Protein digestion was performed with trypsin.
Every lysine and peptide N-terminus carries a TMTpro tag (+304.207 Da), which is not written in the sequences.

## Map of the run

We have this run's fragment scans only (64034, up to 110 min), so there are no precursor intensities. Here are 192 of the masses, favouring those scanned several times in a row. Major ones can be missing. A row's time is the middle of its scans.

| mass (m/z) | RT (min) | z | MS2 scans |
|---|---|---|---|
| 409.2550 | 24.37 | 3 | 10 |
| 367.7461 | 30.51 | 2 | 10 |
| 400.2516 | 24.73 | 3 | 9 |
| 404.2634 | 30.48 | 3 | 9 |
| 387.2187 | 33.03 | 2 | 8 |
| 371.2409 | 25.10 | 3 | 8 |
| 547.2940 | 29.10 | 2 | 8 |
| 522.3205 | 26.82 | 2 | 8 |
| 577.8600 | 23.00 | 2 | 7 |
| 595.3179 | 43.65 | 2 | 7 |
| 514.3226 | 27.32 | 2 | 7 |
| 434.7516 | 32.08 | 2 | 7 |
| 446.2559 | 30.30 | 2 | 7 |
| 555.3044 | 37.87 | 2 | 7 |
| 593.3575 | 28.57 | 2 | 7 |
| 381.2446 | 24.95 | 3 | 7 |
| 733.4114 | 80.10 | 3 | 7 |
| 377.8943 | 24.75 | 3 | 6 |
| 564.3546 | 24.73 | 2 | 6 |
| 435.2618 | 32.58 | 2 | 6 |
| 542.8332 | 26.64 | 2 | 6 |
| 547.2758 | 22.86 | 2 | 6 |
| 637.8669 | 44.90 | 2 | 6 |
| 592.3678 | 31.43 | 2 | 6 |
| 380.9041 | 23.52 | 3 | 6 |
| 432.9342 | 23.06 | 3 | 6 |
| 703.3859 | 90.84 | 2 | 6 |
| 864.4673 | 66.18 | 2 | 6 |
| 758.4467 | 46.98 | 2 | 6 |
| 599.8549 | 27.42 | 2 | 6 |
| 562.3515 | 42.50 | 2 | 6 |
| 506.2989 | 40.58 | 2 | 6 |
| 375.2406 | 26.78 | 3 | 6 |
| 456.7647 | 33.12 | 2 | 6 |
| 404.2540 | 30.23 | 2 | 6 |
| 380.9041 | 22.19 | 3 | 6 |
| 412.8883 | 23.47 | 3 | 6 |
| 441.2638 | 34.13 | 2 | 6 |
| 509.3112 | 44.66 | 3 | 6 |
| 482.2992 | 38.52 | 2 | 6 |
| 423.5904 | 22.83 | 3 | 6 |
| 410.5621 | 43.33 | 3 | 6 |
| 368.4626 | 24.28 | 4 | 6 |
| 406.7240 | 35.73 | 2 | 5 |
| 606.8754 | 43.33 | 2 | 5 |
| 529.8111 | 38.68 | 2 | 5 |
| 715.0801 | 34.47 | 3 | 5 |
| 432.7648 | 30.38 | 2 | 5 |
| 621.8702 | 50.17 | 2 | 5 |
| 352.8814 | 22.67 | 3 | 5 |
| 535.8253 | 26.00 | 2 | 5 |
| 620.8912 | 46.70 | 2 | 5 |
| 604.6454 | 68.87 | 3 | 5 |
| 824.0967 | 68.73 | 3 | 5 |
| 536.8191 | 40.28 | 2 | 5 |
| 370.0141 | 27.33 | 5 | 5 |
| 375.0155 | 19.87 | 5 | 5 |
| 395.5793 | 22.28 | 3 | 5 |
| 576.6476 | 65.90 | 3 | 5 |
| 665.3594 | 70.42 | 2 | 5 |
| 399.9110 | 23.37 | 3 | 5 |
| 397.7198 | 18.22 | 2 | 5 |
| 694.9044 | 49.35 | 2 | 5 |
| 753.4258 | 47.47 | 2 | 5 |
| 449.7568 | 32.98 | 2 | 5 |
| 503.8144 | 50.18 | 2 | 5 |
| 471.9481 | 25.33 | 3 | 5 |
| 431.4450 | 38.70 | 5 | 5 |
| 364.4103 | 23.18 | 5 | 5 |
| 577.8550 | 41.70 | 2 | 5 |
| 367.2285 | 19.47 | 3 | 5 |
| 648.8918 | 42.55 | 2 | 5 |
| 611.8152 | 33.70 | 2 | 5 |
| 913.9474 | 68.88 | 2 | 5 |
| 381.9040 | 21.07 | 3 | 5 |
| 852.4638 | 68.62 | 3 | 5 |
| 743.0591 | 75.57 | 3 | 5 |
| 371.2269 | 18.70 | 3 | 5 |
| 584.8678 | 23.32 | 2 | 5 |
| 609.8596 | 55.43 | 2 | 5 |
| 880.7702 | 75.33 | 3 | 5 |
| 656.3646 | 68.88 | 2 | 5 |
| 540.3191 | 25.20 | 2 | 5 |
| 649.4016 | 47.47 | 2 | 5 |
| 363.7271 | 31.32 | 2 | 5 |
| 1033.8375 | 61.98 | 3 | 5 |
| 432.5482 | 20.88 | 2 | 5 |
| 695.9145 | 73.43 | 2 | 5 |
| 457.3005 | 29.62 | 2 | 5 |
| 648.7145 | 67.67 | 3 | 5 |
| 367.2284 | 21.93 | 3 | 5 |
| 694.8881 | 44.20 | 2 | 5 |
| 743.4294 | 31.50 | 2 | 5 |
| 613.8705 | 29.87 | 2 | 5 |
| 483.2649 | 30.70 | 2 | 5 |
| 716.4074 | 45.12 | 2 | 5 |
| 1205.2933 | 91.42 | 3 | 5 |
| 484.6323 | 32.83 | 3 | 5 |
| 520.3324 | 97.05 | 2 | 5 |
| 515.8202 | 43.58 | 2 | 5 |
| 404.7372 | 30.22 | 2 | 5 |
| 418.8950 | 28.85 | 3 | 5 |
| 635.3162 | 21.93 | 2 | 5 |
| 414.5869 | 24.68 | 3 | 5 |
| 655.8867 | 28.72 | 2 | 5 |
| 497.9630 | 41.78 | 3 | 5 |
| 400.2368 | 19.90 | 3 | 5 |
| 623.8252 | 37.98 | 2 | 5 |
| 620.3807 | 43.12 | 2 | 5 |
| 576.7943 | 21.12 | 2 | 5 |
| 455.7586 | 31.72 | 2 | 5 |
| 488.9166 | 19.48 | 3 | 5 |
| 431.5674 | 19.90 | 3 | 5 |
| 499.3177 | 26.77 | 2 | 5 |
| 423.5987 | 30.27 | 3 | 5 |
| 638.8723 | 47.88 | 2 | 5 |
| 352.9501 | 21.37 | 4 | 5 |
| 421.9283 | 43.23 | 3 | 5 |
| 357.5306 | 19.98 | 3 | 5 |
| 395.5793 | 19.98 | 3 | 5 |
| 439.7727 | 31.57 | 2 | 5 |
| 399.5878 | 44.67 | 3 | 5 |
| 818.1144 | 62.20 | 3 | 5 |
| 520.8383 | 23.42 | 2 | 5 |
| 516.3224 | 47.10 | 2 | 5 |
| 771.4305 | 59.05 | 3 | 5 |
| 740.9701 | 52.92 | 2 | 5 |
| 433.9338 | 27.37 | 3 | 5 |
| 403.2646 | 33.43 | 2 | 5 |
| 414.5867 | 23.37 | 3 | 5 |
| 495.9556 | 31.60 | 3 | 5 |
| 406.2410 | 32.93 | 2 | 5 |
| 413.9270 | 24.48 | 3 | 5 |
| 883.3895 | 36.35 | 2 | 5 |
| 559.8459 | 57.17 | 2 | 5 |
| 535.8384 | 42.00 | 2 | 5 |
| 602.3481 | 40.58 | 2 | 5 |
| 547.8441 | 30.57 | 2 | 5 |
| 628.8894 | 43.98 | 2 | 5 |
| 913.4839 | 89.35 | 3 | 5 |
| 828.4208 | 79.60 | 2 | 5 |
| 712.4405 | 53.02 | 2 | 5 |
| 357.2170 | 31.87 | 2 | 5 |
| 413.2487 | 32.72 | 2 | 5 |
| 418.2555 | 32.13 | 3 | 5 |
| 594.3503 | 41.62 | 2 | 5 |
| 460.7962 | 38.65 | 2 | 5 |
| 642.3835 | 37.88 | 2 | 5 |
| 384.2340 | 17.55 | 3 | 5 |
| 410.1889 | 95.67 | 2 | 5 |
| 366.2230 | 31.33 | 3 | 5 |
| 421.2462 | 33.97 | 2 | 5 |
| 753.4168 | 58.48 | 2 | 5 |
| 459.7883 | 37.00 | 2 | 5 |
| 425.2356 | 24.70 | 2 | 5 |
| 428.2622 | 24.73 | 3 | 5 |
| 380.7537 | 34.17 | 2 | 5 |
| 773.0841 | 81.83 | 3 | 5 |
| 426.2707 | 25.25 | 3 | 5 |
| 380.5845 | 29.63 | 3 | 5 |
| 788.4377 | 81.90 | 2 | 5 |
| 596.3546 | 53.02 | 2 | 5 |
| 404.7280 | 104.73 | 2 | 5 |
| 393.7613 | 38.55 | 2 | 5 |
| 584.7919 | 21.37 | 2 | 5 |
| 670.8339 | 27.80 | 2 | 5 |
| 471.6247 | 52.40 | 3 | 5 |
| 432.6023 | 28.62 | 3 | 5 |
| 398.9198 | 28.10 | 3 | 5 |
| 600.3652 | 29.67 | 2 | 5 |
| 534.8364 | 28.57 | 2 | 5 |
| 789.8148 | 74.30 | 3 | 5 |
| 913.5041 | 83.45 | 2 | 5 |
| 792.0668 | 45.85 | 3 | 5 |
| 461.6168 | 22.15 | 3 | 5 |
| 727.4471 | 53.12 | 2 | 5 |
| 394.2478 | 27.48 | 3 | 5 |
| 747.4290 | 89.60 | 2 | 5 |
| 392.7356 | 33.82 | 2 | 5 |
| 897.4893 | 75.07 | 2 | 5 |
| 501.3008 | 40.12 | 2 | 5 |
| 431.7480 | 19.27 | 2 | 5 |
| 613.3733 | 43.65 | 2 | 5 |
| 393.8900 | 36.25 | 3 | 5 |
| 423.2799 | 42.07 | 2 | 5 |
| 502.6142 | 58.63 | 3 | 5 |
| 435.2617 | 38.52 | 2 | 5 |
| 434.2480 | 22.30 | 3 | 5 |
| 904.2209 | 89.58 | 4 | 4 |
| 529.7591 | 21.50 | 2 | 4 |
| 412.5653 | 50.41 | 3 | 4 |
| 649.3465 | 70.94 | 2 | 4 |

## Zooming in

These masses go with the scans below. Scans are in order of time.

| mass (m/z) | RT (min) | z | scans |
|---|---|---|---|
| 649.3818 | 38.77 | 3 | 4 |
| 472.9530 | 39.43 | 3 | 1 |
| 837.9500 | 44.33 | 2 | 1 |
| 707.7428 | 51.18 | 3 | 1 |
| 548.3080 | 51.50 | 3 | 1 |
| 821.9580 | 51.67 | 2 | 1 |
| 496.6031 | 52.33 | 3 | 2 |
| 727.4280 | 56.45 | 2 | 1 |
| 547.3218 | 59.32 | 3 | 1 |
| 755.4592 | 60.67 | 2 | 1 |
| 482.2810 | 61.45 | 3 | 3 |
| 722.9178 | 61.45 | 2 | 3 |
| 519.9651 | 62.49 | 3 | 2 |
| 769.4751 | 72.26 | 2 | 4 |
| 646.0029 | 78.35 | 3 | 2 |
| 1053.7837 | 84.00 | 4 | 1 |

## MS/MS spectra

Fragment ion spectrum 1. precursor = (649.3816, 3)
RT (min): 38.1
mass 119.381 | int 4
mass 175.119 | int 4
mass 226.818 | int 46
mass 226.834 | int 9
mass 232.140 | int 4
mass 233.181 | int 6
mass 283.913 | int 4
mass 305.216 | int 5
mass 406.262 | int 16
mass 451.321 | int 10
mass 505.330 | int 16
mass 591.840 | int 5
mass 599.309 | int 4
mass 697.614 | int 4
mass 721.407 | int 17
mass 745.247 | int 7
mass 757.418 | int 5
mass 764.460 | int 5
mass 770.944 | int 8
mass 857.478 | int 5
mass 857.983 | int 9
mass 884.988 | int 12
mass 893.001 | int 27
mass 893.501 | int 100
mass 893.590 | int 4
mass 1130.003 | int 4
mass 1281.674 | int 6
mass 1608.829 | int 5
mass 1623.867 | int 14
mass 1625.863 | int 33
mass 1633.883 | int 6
ID: TVPPRPTEQGQK
Conf.: leaning, 80%
Also possible: something else [doubtful, 20%]
Fragment ions: 893.501 is y5, 721.407 is y10 2+, 406.262 is b1, 505.330 is b2, 451.321 is y1, 770.944 is y11 2+, 764.460 is y4, 305.216 is cleaved tag, 591.840 is b8 2+

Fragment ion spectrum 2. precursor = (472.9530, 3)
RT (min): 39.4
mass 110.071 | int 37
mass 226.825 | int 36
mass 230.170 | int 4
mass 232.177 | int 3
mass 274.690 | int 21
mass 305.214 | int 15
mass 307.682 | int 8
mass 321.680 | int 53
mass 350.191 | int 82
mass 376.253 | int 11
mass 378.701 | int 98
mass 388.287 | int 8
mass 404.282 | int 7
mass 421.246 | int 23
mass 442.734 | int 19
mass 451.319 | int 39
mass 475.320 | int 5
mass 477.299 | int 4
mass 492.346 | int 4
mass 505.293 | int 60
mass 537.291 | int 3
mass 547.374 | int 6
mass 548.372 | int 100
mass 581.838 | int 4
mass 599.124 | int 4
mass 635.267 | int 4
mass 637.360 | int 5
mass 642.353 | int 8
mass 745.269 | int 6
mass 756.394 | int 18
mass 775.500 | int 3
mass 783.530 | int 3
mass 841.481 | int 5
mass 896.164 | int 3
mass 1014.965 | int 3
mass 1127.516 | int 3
ID: AQ[Deamidated]HGGIPK
Conf.: confident, 99%
Fragment ions: 548.372 is y2, 378.701 is b5 2+, 350.191 is b4 2+, 505.293 is b2, 321.680 is b3 2+, 451.319 is y1, 110.071 is imm. H, 274.690 is y2 2+, 756.394 is b5, 305.214 is cleaved tag, 376.253 is b1, 642.353 is b3, 477.299 is a2, 775.500 is y5

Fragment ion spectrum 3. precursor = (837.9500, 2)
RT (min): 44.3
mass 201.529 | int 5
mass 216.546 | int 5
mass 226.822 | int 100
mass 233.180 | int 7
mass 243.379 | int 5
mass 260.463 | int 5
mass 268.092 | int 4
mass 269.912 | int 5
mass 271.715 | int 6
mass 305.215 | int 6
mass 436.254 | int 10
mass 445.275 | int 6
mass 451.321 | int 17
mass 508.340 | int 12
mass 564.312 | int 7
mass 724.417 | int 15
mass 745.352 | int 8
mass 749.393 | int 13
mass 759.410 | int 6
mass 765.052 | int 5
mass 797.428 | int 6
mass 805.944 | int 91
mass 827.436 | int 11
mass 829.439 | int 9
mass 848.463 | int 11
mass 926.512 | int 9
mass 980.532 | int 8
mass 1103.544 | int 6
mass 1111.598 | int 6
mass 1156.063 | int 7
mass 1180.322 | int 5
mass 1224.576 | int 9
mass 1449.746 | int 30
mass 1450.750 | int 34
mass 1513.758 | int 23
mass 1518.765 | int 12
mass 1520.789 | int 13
ID: MQNAVSSSDK
Conf.: confident, 99%
Fragment ions: 451.321 is y1, 749.393 is b4, 827.436 is y5, 848.463 is b5, 436.254 is b1, 1224.576 is b9, 829.439 is precursor-NH3 2+, 926.512 is y6, 980.532 is y7-NH3, 564.312 is b2, 305.215 is cleaved tag, 1111.598 is y8

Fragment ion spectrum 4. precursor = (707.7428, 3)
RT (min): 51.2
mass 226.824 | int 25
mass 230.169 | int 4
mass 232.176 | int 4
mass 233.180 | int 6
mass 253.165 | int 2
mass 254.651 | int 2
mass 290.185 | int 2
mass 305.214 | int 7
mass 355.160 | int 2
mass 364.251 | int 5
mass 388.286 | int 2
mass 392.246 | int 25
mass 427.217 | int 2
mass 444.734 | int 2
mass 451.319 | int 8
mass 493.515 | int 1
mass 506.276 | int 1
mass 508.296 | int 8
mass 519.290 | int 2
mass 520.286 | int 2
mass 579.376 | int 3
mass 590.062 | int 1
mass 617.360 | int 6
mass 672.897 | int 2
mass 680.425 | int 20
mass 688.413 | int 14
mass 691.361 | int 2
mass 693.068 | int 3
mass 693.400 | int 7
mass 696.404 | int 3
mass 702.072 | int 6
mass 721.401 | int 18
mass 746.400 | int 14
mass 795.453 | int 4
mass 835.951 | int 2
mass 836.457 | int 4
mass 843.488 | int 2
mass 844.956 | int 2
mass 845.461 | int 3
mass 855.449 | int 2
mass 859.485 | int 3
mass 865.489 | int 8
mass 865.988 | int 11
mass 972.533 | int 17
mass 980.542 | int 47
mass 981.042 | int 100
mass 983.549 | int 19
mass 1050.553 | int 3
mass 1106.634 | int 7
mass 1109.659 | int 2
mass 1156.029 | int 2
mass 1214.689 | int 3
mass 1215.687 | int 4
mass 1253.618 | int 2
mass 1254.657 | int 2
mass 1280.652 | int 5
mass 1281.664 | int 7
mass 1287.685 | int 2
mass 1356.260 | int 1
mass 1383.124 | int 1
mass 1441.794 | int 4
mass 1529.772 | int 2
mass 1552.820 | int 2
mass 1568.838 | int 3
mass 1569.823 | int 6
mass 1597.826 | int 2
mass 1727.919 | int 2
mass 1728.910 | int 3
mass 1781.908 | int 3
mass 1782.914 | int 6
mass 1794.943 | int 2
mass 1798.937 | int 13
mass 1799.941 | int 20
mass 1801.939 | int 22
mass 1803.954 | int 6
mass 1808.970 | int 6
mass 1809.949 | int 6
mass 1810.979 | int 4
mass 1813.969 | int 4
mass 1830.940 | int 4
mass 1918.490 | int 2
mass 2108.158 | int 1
ID: SPQEIRPTIDTQK
Conf.: confident, 99%
Fragment ions: 392.246 is b1, 680.425 is y3, 721.401 is b10 2+, 746.400 is b4, 688.413 is y9 2+, 865.988 is y12 2+ 13C, 451.319 is y1, 865.489 is y12 2+, 508.296 is b6 2+, 1106.634 is y7, 305.214 is cleaved tag, 702.072 is precursor-NH3 3+, 617.360 is b3, 364.251 is a1, 1441.794 is b10, 795.453 is y4, 836.457 is b12 2+ 13C, 859.485 is b5, 579.376 is y2, 835.951 is b12 2+, 355.160 is int(PQE), 427.217 is int(PTID)

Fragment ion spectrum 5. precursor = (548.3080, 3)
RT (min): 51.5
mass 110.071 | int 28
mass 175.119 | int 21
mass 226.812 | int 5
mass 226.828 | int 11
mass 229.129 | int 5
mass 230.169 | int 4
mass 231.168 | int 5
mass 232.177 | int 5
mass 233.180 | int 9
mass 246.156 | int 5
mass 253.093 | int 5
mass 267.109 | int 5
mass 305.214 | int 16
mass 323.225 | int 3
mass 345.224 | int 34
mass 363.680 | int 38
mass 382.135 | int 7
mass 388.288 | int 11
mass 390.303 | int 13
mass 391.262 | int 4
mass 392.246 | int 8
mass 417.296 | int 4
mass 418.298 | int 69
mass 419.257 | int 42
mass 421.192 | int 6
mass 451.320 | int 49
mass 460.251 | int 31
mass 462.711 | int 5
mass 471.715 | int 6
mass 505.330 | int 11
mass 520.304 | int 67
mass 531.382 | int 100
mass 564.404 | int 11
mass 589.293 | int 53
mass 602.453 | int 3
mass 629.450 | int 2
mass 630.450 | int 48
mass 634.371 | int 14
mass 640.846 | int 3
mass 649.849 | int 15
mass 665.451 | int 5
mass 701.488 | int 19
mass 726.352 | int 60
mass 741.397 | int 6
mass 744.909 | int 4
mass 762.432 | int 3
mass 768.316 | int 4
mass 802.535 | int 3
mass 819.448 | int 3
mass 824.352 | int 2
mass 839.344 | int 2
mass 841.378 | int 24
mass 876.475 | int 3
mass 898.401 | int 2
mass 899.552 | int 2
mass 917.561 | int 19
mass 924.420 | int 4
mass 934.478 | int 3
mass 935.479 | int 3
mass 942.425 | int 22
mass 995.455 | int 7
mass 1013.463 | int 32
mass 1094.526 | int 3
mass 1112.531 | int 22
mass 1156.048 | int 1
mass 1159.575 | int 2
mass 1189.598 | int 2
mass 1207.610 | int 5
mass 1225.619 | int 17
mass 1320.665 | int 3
ID: IIVATDHEDVAR
Conf.: confident, 99%
Fragment ions: 531.382 is b2, 418.298 is b1, 726.352 is y6, 589.293 is y5, 630.450 is b3, 363.680 is y6 2+, 345.224 is y3, 1013.463 is y9, 460.251 is y4, 110.071 is imm. H, 841.378 is y7, 1112.531 is y10, 942.425 is y8, 175.119 is y1, 917.561 is b6, 701.488 is b4, 1225.619 is y11, 305.214 is cleaved tag, 649.849 is b9 2+, 390.303 is a1, 995.455 is y9-H2O, 382.135 is int(DHE), 471.715 is y8 2+, 421.192 is y7 2+, 462.711 is y8-H2O 2+, 1207.610 is y11-H2O, 246.156 is y2, 229.129 is y2-NH3, 253.093 is int(DH), 267.109 is int(HE), 924.420 is y8-H2O, 1094.526 is y10-H2O, 802.535 is b5, 602.453 is a3, 640.846 is b9-H2O 2+, 824.352 is y7-NH3, 899.552 is b6-H2O

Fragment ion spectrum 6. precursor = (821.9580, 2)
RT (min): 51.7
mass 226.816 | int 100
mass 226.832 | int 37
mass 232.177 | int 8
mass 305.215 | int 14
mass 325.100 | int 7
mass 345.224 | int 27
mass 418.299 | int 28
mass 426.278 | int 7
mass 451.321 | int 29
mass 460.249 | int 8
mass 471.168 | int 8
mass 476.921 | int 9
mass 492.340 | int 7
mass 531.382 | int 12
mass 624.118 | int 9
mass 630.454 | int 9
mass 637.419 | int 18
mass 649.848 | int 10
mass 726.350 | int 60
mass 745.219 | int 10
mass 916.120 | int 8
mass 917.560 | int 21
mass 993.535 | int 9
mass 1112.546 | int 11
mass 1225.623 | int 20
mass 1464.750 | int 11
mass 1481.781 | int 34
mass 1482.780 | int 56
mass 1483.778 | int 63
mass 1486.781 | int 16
The same neutral mass as scan 5, at another charge and at about the same time. Shared peaks include that scan's b3, b6, b9 2+, y3, y4, y6, y10 and y11.
ID: IIVATDHEDVAR
Conf.: confident, 99%
Fragment ions: 726.350 is y6, 418.299 is b1, 345.224 is y3, 917.560 is b6, 1225.623 is y11, 305.215 is cleaved tag, 531.382 is b2, 1112.546 is y10, 649.848 is b9 2+, 630.454 is b3, 460.249 is y4

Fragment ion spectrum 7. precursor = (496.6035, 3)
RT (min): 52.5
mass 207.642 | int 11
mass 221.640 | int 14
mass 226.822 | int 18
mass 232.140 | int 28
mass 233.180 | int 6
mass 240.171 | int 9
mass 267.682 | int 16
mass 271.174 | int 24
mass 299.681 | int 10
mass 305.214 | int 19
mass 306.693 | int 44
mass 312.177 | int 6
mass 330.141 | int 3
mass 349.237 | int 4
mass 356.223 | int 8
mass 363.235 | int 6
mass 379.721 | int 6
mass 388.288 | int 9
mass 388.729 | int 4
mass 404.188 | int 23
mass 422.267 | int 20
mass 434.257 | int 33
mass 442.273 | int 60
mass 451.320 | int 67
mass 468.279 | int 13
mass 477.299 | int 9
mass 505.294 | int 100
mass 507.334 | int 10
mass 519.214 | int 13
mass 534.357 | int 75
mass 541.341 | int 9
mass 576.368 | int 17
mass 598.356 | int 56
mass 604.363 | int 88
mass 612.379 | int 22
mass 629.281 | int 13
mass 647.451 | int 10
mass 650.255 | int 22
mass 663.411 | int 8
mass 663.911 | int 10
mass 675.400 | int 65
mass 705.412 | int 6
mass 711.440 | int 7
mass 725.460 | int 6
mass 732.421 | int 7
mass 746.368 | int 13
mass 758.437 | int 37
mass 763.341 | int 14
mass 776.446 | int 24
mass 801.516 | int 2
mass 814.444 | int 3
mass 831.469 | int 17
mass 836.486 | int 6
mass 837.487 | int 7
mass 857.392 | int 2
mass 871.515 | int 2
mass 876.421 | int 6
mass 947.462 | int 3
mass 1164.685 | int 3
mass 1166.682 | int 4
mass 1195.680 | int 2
ID: HVAIIMDGN[Deamidated]GR
Conf.: confident, 99%
Fragment ions: 442.273 is b1, 306.693 is b3 2+, 232.140 is y2, 271.174 is b2 2+, 404.188 is y4, 650.255 is y6, 612.379 is b3, 305.214 is cleaved tag, 221.640 is b1 2+, 763.341 is y7, 519.214 is y5, 541.341 is b2, 876.421 is y8, 725.460 is b4, 363.235 is b4 2+, 330.141 is y3-NH3, 947.462 is y9

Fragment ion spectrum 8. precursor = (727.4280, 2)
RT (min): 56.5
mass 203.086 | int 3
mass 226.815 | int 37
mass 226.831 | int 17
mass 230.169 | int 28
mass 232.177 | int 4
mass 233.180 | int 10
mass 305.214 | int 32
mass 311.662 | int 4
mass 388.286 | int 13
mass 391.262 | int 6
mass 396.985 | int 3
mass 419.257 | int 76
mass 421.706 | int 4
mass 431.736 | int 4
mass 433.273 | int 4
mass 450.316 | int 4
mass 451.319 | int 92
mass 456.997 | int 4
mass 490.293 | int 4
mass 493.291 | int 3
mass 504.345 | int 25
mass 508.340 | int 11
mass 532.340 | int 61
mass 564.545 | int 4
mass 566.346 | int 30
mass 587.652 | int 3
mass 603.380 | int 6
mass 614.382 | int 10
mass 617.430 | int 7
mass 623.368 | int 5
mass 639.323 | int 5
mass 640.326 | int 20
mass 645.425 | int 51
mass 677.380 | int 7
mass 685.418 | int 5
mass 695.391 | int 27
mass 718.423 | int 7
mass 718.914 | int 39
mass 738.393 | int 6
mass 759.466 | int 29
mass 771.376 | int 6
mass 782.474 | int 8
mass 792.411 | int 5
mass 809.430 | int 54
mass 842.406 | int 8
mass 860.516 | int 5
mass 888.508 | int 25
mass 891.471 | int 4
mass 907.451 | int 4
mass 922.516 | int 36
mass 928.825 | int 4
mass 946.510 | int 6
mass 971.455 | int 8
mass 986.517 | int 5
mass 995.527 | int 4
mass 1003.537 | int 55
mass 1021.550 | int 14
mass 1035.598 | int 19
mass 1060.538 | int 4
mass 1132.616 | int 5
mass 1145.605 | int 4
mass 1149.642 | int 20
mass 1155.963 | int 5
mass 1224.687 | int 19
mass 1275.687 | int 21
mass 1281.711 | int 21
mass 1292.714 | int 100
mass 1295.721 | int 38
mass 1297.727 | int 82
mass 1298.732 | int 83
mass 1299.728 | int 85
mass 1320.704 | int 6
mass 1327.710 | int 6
ID: NLLNEDK
Conf.: confident, 99%
Fragment ions: 451.319 is y1, 419.257 is b1, 532.340 is b2, 1003.537 is b6, 809.430 is y4, 645.425 is b3, 718.914 is precursor-NH3 2+, 922.516 is y5, 305.214 is cleaved tag, 566.346 is y2, 759.466 is b4, 695.391 is y3, 888.508 is b5, 504.345 is a2, 1035.598 is y6, 617.430 is a3, 718.423 is precursor-H2O 2+, 677.380 is y3-H2O, 391.262 is a1, 986.517 is b6-NH3, 860.516 is a5, 792.411 is y4-NH3
Probably mixed in: STM[Oxidation]MAEVTDNPAYK/3 at m/z 728.04, with 493.291 is b2, 614.382 is y2, 640.326 is b3, 685.418 is y3, 782.474 is y4, 842.406 is b5

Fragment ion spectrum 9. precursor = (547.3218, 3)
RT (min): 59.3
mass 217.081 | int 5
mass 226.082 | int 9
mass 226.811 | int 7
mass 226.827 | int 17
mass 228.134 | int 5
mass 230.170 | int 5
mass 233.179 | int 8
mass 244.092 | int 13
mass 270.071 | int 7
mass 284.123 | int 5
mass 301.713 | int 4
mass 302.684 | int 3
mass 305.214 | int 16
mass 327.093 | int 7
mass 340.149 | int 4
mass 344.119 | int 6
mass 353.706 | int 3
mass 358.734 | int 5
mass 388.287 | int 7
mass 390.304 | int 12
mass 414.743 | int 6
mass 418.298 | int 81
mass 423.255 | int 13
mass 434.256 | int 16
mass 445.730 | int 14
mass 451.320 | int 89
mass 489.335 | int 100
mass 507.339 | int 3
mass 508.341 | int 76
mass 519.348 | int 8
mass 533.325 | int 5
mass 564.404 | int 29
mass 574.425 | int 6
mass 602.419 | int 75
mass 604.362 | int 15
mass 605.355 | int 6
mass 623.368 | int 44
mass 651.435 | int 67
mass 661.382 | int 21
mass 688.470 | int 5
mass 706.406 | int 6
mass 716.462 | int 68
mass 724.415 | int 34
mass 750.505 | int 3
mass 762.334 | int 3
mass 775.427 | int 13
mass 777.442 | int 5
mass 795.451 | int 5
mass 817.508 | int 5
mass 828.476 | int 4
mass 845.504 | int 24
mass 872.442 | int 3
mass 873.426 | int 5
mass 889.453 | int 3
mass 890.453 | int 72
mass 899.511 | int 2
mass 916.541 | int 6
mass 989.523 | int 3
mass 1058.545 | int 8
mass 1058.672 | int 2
ID: IALNEATDGK
Conf.: confident, 99%
Fragment ions: 489.335 is b2, 451.320 is y1, 418.298 is b1, 508.341 is y2, 602.419 is b3, 716.462 is b4, 623.368 is y3, 724.415 is y4, 845.504 is b5, 305.214 is cleaved tag, 244.092 is int(NE), 390.304 is a1, 226.082 is int(NE-H2O), 605.355 is y3-H2O, 574.425 is a3, 706.406 is y4-H2O, 916.541 is b6, 688.470 is a4, 795.451 is y5, 777.442 is y5-H2O, 217.081 is int(TD), 228.134 is int(LN), 817.508 is a5, 828.476 is b5-NH3, 353.706 is y4-H2O 2+, 899.511 is b6-NH3

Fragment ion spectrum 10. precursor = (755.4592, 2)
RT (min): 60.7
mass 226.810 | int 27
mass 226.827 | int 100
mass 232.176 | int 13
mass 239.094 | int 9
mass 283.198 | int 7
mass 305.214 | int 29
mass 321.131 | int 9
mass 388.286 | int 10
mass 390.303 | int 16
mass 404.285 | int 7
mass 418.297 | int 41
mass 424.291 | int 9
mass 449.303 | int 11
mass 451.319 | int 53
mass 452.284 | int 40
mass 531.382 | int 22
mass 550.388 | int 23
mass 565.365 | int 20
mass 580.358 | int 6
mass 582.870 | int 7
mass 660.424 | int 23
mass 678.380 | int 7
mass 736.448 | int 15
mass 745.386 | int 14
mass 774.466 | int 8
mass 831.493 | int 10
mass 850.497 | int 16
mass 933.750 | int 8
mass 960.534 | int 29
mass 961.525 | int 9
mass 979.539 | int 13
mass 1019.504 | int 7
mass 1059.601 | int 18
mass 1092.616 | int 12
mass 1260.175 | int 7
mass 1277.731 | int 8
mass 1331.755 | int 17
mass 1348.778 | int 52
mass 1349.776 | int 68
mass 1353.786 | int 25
ID: ILENGEVK
Conf.: confident, 99%
Fragment ions: 451.319 is y1, 418.297 is b1, 960.534 is b6, 305.214 is cleaved tag, 660.424 is b3, 550.388 is y2, 531.382 is b2, 1059.601 is b7, 850.497 is y5, 390.303 is a1, 736.448 is y4, 979.539 is y6, 1092.616 is y7, 831.493 is b5, 961.525 is y6-H2O, 774.466 is b4

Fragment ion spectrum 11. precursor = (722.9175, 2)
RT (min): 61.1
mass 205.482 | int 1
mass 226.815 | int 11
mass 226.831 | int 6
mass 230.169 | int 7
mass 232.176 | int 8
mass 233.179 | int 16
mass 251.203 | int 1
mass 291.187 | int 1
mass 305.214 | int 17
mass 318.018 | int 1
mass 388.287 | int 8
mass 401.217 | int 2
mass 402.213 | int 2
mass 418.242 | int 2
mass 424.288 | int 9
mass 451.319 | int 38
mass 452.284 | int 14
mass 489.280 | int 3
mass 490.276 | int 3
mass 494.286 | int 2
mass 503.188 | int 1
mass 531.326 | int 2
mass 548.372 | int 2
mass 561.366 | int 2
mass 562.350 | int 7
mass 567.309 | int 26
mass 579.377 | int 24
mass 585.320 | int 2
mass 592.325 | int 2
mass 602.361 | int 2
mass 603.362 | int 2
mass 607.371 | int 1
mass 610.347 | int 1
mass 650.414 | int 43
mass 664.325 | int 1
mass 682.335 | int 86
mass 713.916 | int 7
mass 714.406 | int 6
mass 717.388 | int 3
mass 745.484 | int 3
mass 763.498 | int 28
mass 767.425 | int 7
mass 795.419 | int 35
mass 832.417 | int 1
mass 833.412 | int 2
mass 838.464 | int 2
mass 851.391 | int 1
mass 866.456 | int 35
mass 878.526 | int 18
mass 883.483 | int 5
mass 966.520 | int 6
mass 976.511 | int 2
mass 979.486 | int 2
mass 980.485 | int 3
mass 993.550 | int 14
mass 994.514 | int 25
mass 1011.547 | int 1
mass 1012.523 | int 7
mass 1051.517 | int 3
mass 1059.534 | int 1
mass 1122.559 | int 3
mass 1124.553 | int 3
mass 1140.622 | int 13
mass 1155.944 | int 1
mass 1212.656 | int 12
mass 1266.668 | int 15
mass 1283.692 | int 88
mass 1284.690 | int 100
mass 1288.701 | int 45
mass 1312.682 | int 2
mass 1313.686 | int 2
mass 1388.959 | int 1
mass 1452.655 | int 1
ID: FDDIAQK
Conf.: confident, 99%
Fragment ions: 682.335 is b3, 650.414 is y3, 451.319 is y1, 795.419 is b4, 866.456 is b5, 763.498 is y4, 567.309 is b2, 994.514 is b6, 579.377 is y2, 878.526 is y5, 305.214 is cleaved tag, 452.284 is b1, 993.550 is y6, 424.288 is a1, 562.350 is y2-NH3, 713.916 is precursor-H2O 2+, 767.425 is a4, 714.406 is precursor-NH3 2+, 966.520 is a6, 745.484 is y4-H2O, 561.366 is y2-H2O, 838.464 is a5, 976.511 is b6-H2O, 664.325 is b3-H2O

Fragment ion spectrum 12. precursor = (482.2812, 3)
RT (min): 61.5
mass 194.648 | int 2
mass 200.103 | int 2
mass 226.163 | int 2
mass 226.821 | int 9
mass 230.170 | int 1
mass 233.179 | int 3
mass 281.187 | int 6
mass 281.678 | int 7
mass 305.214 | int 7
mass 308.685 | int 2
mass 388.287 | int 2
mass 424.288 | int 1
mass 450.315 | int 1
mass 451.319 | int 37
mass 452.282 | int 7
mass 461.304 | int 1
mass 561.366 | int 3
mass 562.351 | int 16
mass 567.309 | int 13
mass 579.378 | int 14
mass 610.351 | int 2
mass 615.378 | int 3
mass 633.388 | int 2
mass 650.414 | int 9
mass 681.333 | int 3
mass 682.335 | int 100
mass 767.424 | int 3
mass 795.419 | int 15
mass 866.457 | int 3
Same neutral mass as scan 11, in a different charge state and at about the same time. Recurring here: that scan's b1, b2, b3, b4, b5, y1, y2 and y3.
ID: FDDIAQK
Conf.: confident, 98%
Fragment ions: 682.335 is b3, 451.319 is y1, 562.351 is y2-NH3, 795.419 is b4, 579.378 is y2, 567.309 is b2, 650.414 is y3, 305.214 is cleaved tag, 281.678 is y2-NH3 2+, 452.282 is b1, 866.457 is b5, 561.366 is y2-H2O, 767.424 is a4, 200.103 is int(AQ), 633.388 is y3-NH3, 226.163 is y1 2+, 424.288 is a1

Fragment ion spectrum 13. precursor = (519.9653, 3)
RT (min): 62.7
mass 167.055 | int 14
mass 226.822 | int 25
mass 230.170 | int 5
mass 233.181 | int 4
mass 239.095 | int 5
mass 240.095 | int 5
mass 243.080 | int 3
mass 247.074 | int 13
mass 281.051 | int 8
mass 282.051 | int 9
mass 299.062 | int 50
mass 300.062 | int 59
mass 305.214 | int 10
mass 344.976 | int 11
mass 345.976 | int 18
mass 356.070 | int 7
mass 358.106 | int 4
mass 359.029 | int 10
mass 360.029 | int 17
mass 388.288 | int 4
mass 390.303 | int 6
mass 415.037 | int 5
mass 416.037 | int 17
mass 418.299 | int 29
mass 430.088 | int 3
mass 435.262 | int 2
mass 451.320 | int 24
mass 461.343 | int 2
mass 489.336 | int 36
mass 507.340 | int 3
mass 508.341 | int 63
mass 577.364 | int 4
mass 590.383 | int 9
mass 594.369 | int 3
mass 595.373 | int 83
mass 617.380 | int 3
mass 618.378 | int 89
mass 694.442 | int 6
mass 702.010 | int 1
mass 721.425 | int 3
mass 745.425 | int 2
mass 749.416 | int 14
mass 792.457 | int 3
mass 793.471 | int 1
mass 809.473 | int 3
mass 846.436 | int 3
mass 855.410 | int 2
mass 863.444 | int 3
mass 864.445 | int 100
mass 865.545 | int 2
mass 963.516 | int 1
ID: LAEMDVSGK
Conf.: confident, 99%
Fragment ions: 864.445 is b5, 618.378 is b3, 595.373 is y3, 508.341 is y2, 489.336 is b2, 418.299 is b1, 451.320 is y1, 749.416 is b4, 247.074 is int(MD), 305.214 is cleaved tag, 590.383 is a3, 390.303 is a1, 694.442 is y4, 577.364 is y3-H2O, 721.425 is a4, 809.473 is y5, 846.436 is b5-H2O, 461.343 is a2, 963.516 is b6

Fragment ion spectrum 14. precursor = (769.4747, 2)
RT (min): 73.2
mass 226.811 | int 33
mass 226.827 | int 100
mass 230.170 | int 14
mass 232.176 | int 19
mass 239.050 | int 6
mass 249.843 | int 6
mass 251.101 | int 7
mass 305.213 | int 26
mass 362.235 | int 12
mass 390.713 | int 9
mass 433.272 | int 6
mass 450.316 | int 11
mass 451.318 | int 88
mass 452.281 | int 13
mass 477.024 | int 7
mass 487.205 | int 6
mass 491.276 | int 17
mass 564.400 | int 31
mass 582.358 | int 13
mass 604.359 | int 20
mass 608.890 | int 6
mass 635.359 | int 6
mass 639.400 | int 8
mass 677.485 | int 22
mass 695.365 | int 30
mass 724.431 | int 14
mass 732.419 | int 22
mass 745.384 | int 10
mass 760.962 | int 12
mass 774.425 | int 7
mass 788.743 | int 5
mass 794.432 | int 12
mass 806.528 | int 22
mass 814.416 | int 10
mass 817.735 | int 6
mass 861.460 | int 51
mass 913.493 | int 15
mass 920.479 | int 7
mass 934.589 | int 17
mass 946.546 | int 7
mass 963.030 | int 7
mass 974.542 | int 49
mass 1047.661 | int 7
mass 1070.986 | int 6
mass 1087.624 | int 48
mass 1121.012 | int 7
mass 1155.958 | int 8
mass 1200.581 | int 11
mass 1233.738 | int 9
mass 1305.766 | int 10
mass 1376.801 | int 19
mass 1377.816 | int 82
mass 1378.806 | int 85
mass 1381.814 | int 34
ID: GELQQ[Deamidated]LIK
Conf.: confident, 99%
Fragment ions: 451.318 is y1, 861.460 is b5, 974.542 is b6, 1087.624 is b7, 564.400 is y2, 305.213 is cleaved tag, 677.485 is y3, 806.528 is y4, 732.419 is b4, 604.359 is b3, 491.276 is b2, 934.589 is y5, 760.962 is precursor-NH3 2+, 362.235 is b1, 946.546 is a6, 1047.661 is y6

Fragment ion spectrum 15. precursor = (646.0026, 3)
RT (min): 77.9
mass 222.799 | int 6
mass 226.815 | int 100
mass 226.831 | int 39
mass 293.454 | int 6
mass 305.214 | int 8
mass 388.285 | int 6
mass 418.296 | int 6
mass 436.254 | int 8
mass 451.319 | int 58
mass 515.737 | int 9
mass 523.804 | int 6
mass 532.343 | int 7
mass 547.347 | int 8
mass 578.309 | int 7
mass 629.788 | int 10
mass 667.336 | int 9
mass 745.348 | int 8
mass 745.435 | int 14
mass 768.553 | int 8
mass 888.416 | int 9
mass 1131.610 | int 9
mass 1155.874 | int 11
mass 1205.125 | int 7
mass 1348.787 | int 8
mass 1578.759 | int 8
ID: unidentified

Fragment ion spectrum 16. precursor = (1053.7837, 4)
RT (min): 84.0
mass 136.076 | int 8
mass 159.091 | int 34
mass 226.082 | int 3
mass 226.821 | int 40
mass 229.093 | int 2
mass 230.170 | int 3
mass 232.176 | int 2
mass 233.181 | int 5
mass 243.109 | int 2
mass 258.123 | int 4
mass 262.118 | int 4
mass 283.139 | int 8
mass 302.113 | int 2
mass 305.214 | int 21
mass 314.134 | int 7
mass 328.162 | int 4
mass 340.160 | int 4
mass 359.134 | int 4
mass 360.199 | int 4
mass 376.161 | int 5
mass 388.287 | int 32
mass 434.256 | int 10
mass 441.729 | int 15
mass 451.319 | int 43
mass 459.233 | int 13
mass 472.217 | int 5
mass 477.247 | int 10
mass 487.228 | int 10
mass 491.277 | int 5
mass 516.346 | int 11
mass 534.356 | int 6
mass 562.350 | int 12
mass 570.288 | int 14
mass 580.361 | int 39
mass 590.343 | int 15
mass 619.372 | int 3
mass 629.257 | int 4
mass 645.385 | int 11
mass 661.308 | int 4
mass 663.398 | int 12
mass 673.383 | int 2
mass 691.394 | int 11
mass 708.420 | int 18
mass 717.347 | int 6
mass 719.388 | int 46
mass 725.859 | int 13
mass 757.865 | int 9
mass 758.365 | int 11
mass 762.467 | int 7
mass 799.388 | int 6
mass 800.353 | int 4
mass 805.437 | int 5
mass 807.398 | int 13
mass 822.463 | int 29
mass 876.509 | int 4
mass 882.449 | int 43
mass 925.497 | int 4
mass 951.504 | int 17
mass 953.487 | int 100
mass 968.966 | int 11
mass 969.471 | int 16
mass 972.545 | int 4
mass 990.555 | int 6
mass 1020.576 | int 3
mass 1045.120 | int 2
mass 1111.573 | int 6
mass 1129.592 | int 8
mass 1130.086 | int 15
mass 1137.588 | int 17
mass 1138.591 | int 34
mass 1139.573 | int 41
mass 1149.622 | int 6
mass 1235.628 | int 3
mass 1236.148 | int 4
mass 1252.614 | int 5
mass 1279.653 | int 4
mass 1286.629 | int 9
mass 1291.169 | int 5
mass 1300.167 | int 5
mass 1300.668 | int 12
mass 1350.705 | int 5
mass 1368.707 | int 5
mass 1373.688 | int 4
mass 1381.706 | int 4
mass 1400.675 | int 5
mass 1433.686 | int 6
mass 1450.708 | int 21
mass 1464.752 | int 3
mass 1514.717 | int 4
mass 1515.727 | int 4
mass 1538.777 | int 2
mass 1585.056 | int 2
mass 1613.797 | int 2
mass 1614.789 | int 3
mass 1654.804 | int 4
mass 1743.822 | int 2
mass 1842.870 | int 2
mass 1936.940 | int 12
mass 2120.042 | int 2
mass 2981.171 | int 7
ID: EGVEYAWFNNVETKPGQGFPTDWENQEK
Conf.: confident, 99%
Fragment ions: 953.487 is b6, 719.388 is b4, 451.319 is y1, 882.449 is b5, 1139.573 is b7, 580.361 is y2, 159.091 is imm. W, 1138.591 is b14 2+, 822.463 is y4, 305.214 is cleaved tag, 1450.708 is y9, 708.420 is y3, 951.504 is y5, 1137.588 is y6, 969.471 is y14 2+ 13C, 590.343 is b3, 1130.086 is b14-NH3 2+, 725.859 is y9 2+, 1300.668 is y17 2+ 13C, 663.398 is int(ETK), 1936.940 is y14, 562.350 is a3, 691.394 is y3-NH3, 516.346 is int(TK-H2O), 645.385 is int(ETK-H2O), 968.966 is y14 2+, 487.228 is int(PGQGF), 434.256 is b1, 1286.629 is b8, 1129.592 is b14-H2O 2+, 136.076 is imm. Y, 283.139 is int(PGQ), 762.467 is int(VETK), 314.134 is int(PTD), 534.356 is int(TK), 799.388 is y10 2+, 1111.573 is a7, 717.347 is y9-NH3 2+, 1433.686 is y9-NH3, 1300.167 is y17 2+, 491.277 is b2, 805.437 is y4-NH3, 1252.614 is y7, 376.161 is int(FNN), 1291.169 is y17-H2O 2+, 1400.675 is b9, 1515.727 is b10 13C, 629.257 is int(PTDWE), 328.162 is int(NNV), 340.160 is int(PGQG), 1514.717 is b10, 925.497 is a6, 1381.706 is b19 2+, 1279.653 is b17 2+, 1654.804 is y11, 258.123 is int(AW), 262.118 is int(FN), 1614.789 is b11 13C, 1613.797 is b11, 243.109 is int(NQ), 302.113 is int(DW), 229.093 is int(NN)

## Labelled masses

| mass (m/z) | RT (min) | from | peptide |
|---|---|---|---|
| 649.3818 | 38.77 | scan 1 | TVPPRPTEQGQK (uncertain) |
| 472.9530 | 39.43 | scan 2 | AQ[Deamidated]HGGIPK |
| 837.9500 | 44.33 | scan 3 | MQNAVSSSDK |
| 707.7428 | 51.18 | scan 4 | SPQEIRPTIDTQK |
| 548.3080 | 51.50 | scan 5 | IIVATDHEDVAR |
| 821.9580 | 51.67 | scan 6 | IIVATDHEDVAR |
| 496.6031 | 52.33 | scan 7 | HVAIIMDGN[Deamidated]GR |
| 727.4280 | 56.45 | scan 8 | NLLNEDK |
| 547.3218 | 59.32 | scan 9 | IALNEATDGK |
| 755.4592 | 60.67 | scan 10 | ILENGEVK |
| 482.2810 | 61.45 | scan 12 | FDDIAQK |
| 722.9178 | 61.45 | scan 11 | FDDIAQK |
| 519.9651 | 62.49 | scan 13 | LAEMDVSGK |
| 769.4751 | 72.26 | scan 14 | GELQQ[Deamidated]LIK |
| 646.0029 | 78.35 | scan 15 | unknown |
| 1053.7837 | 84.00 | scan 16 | EGVEYAWFNNVETKPGQGFPTDWENQEK |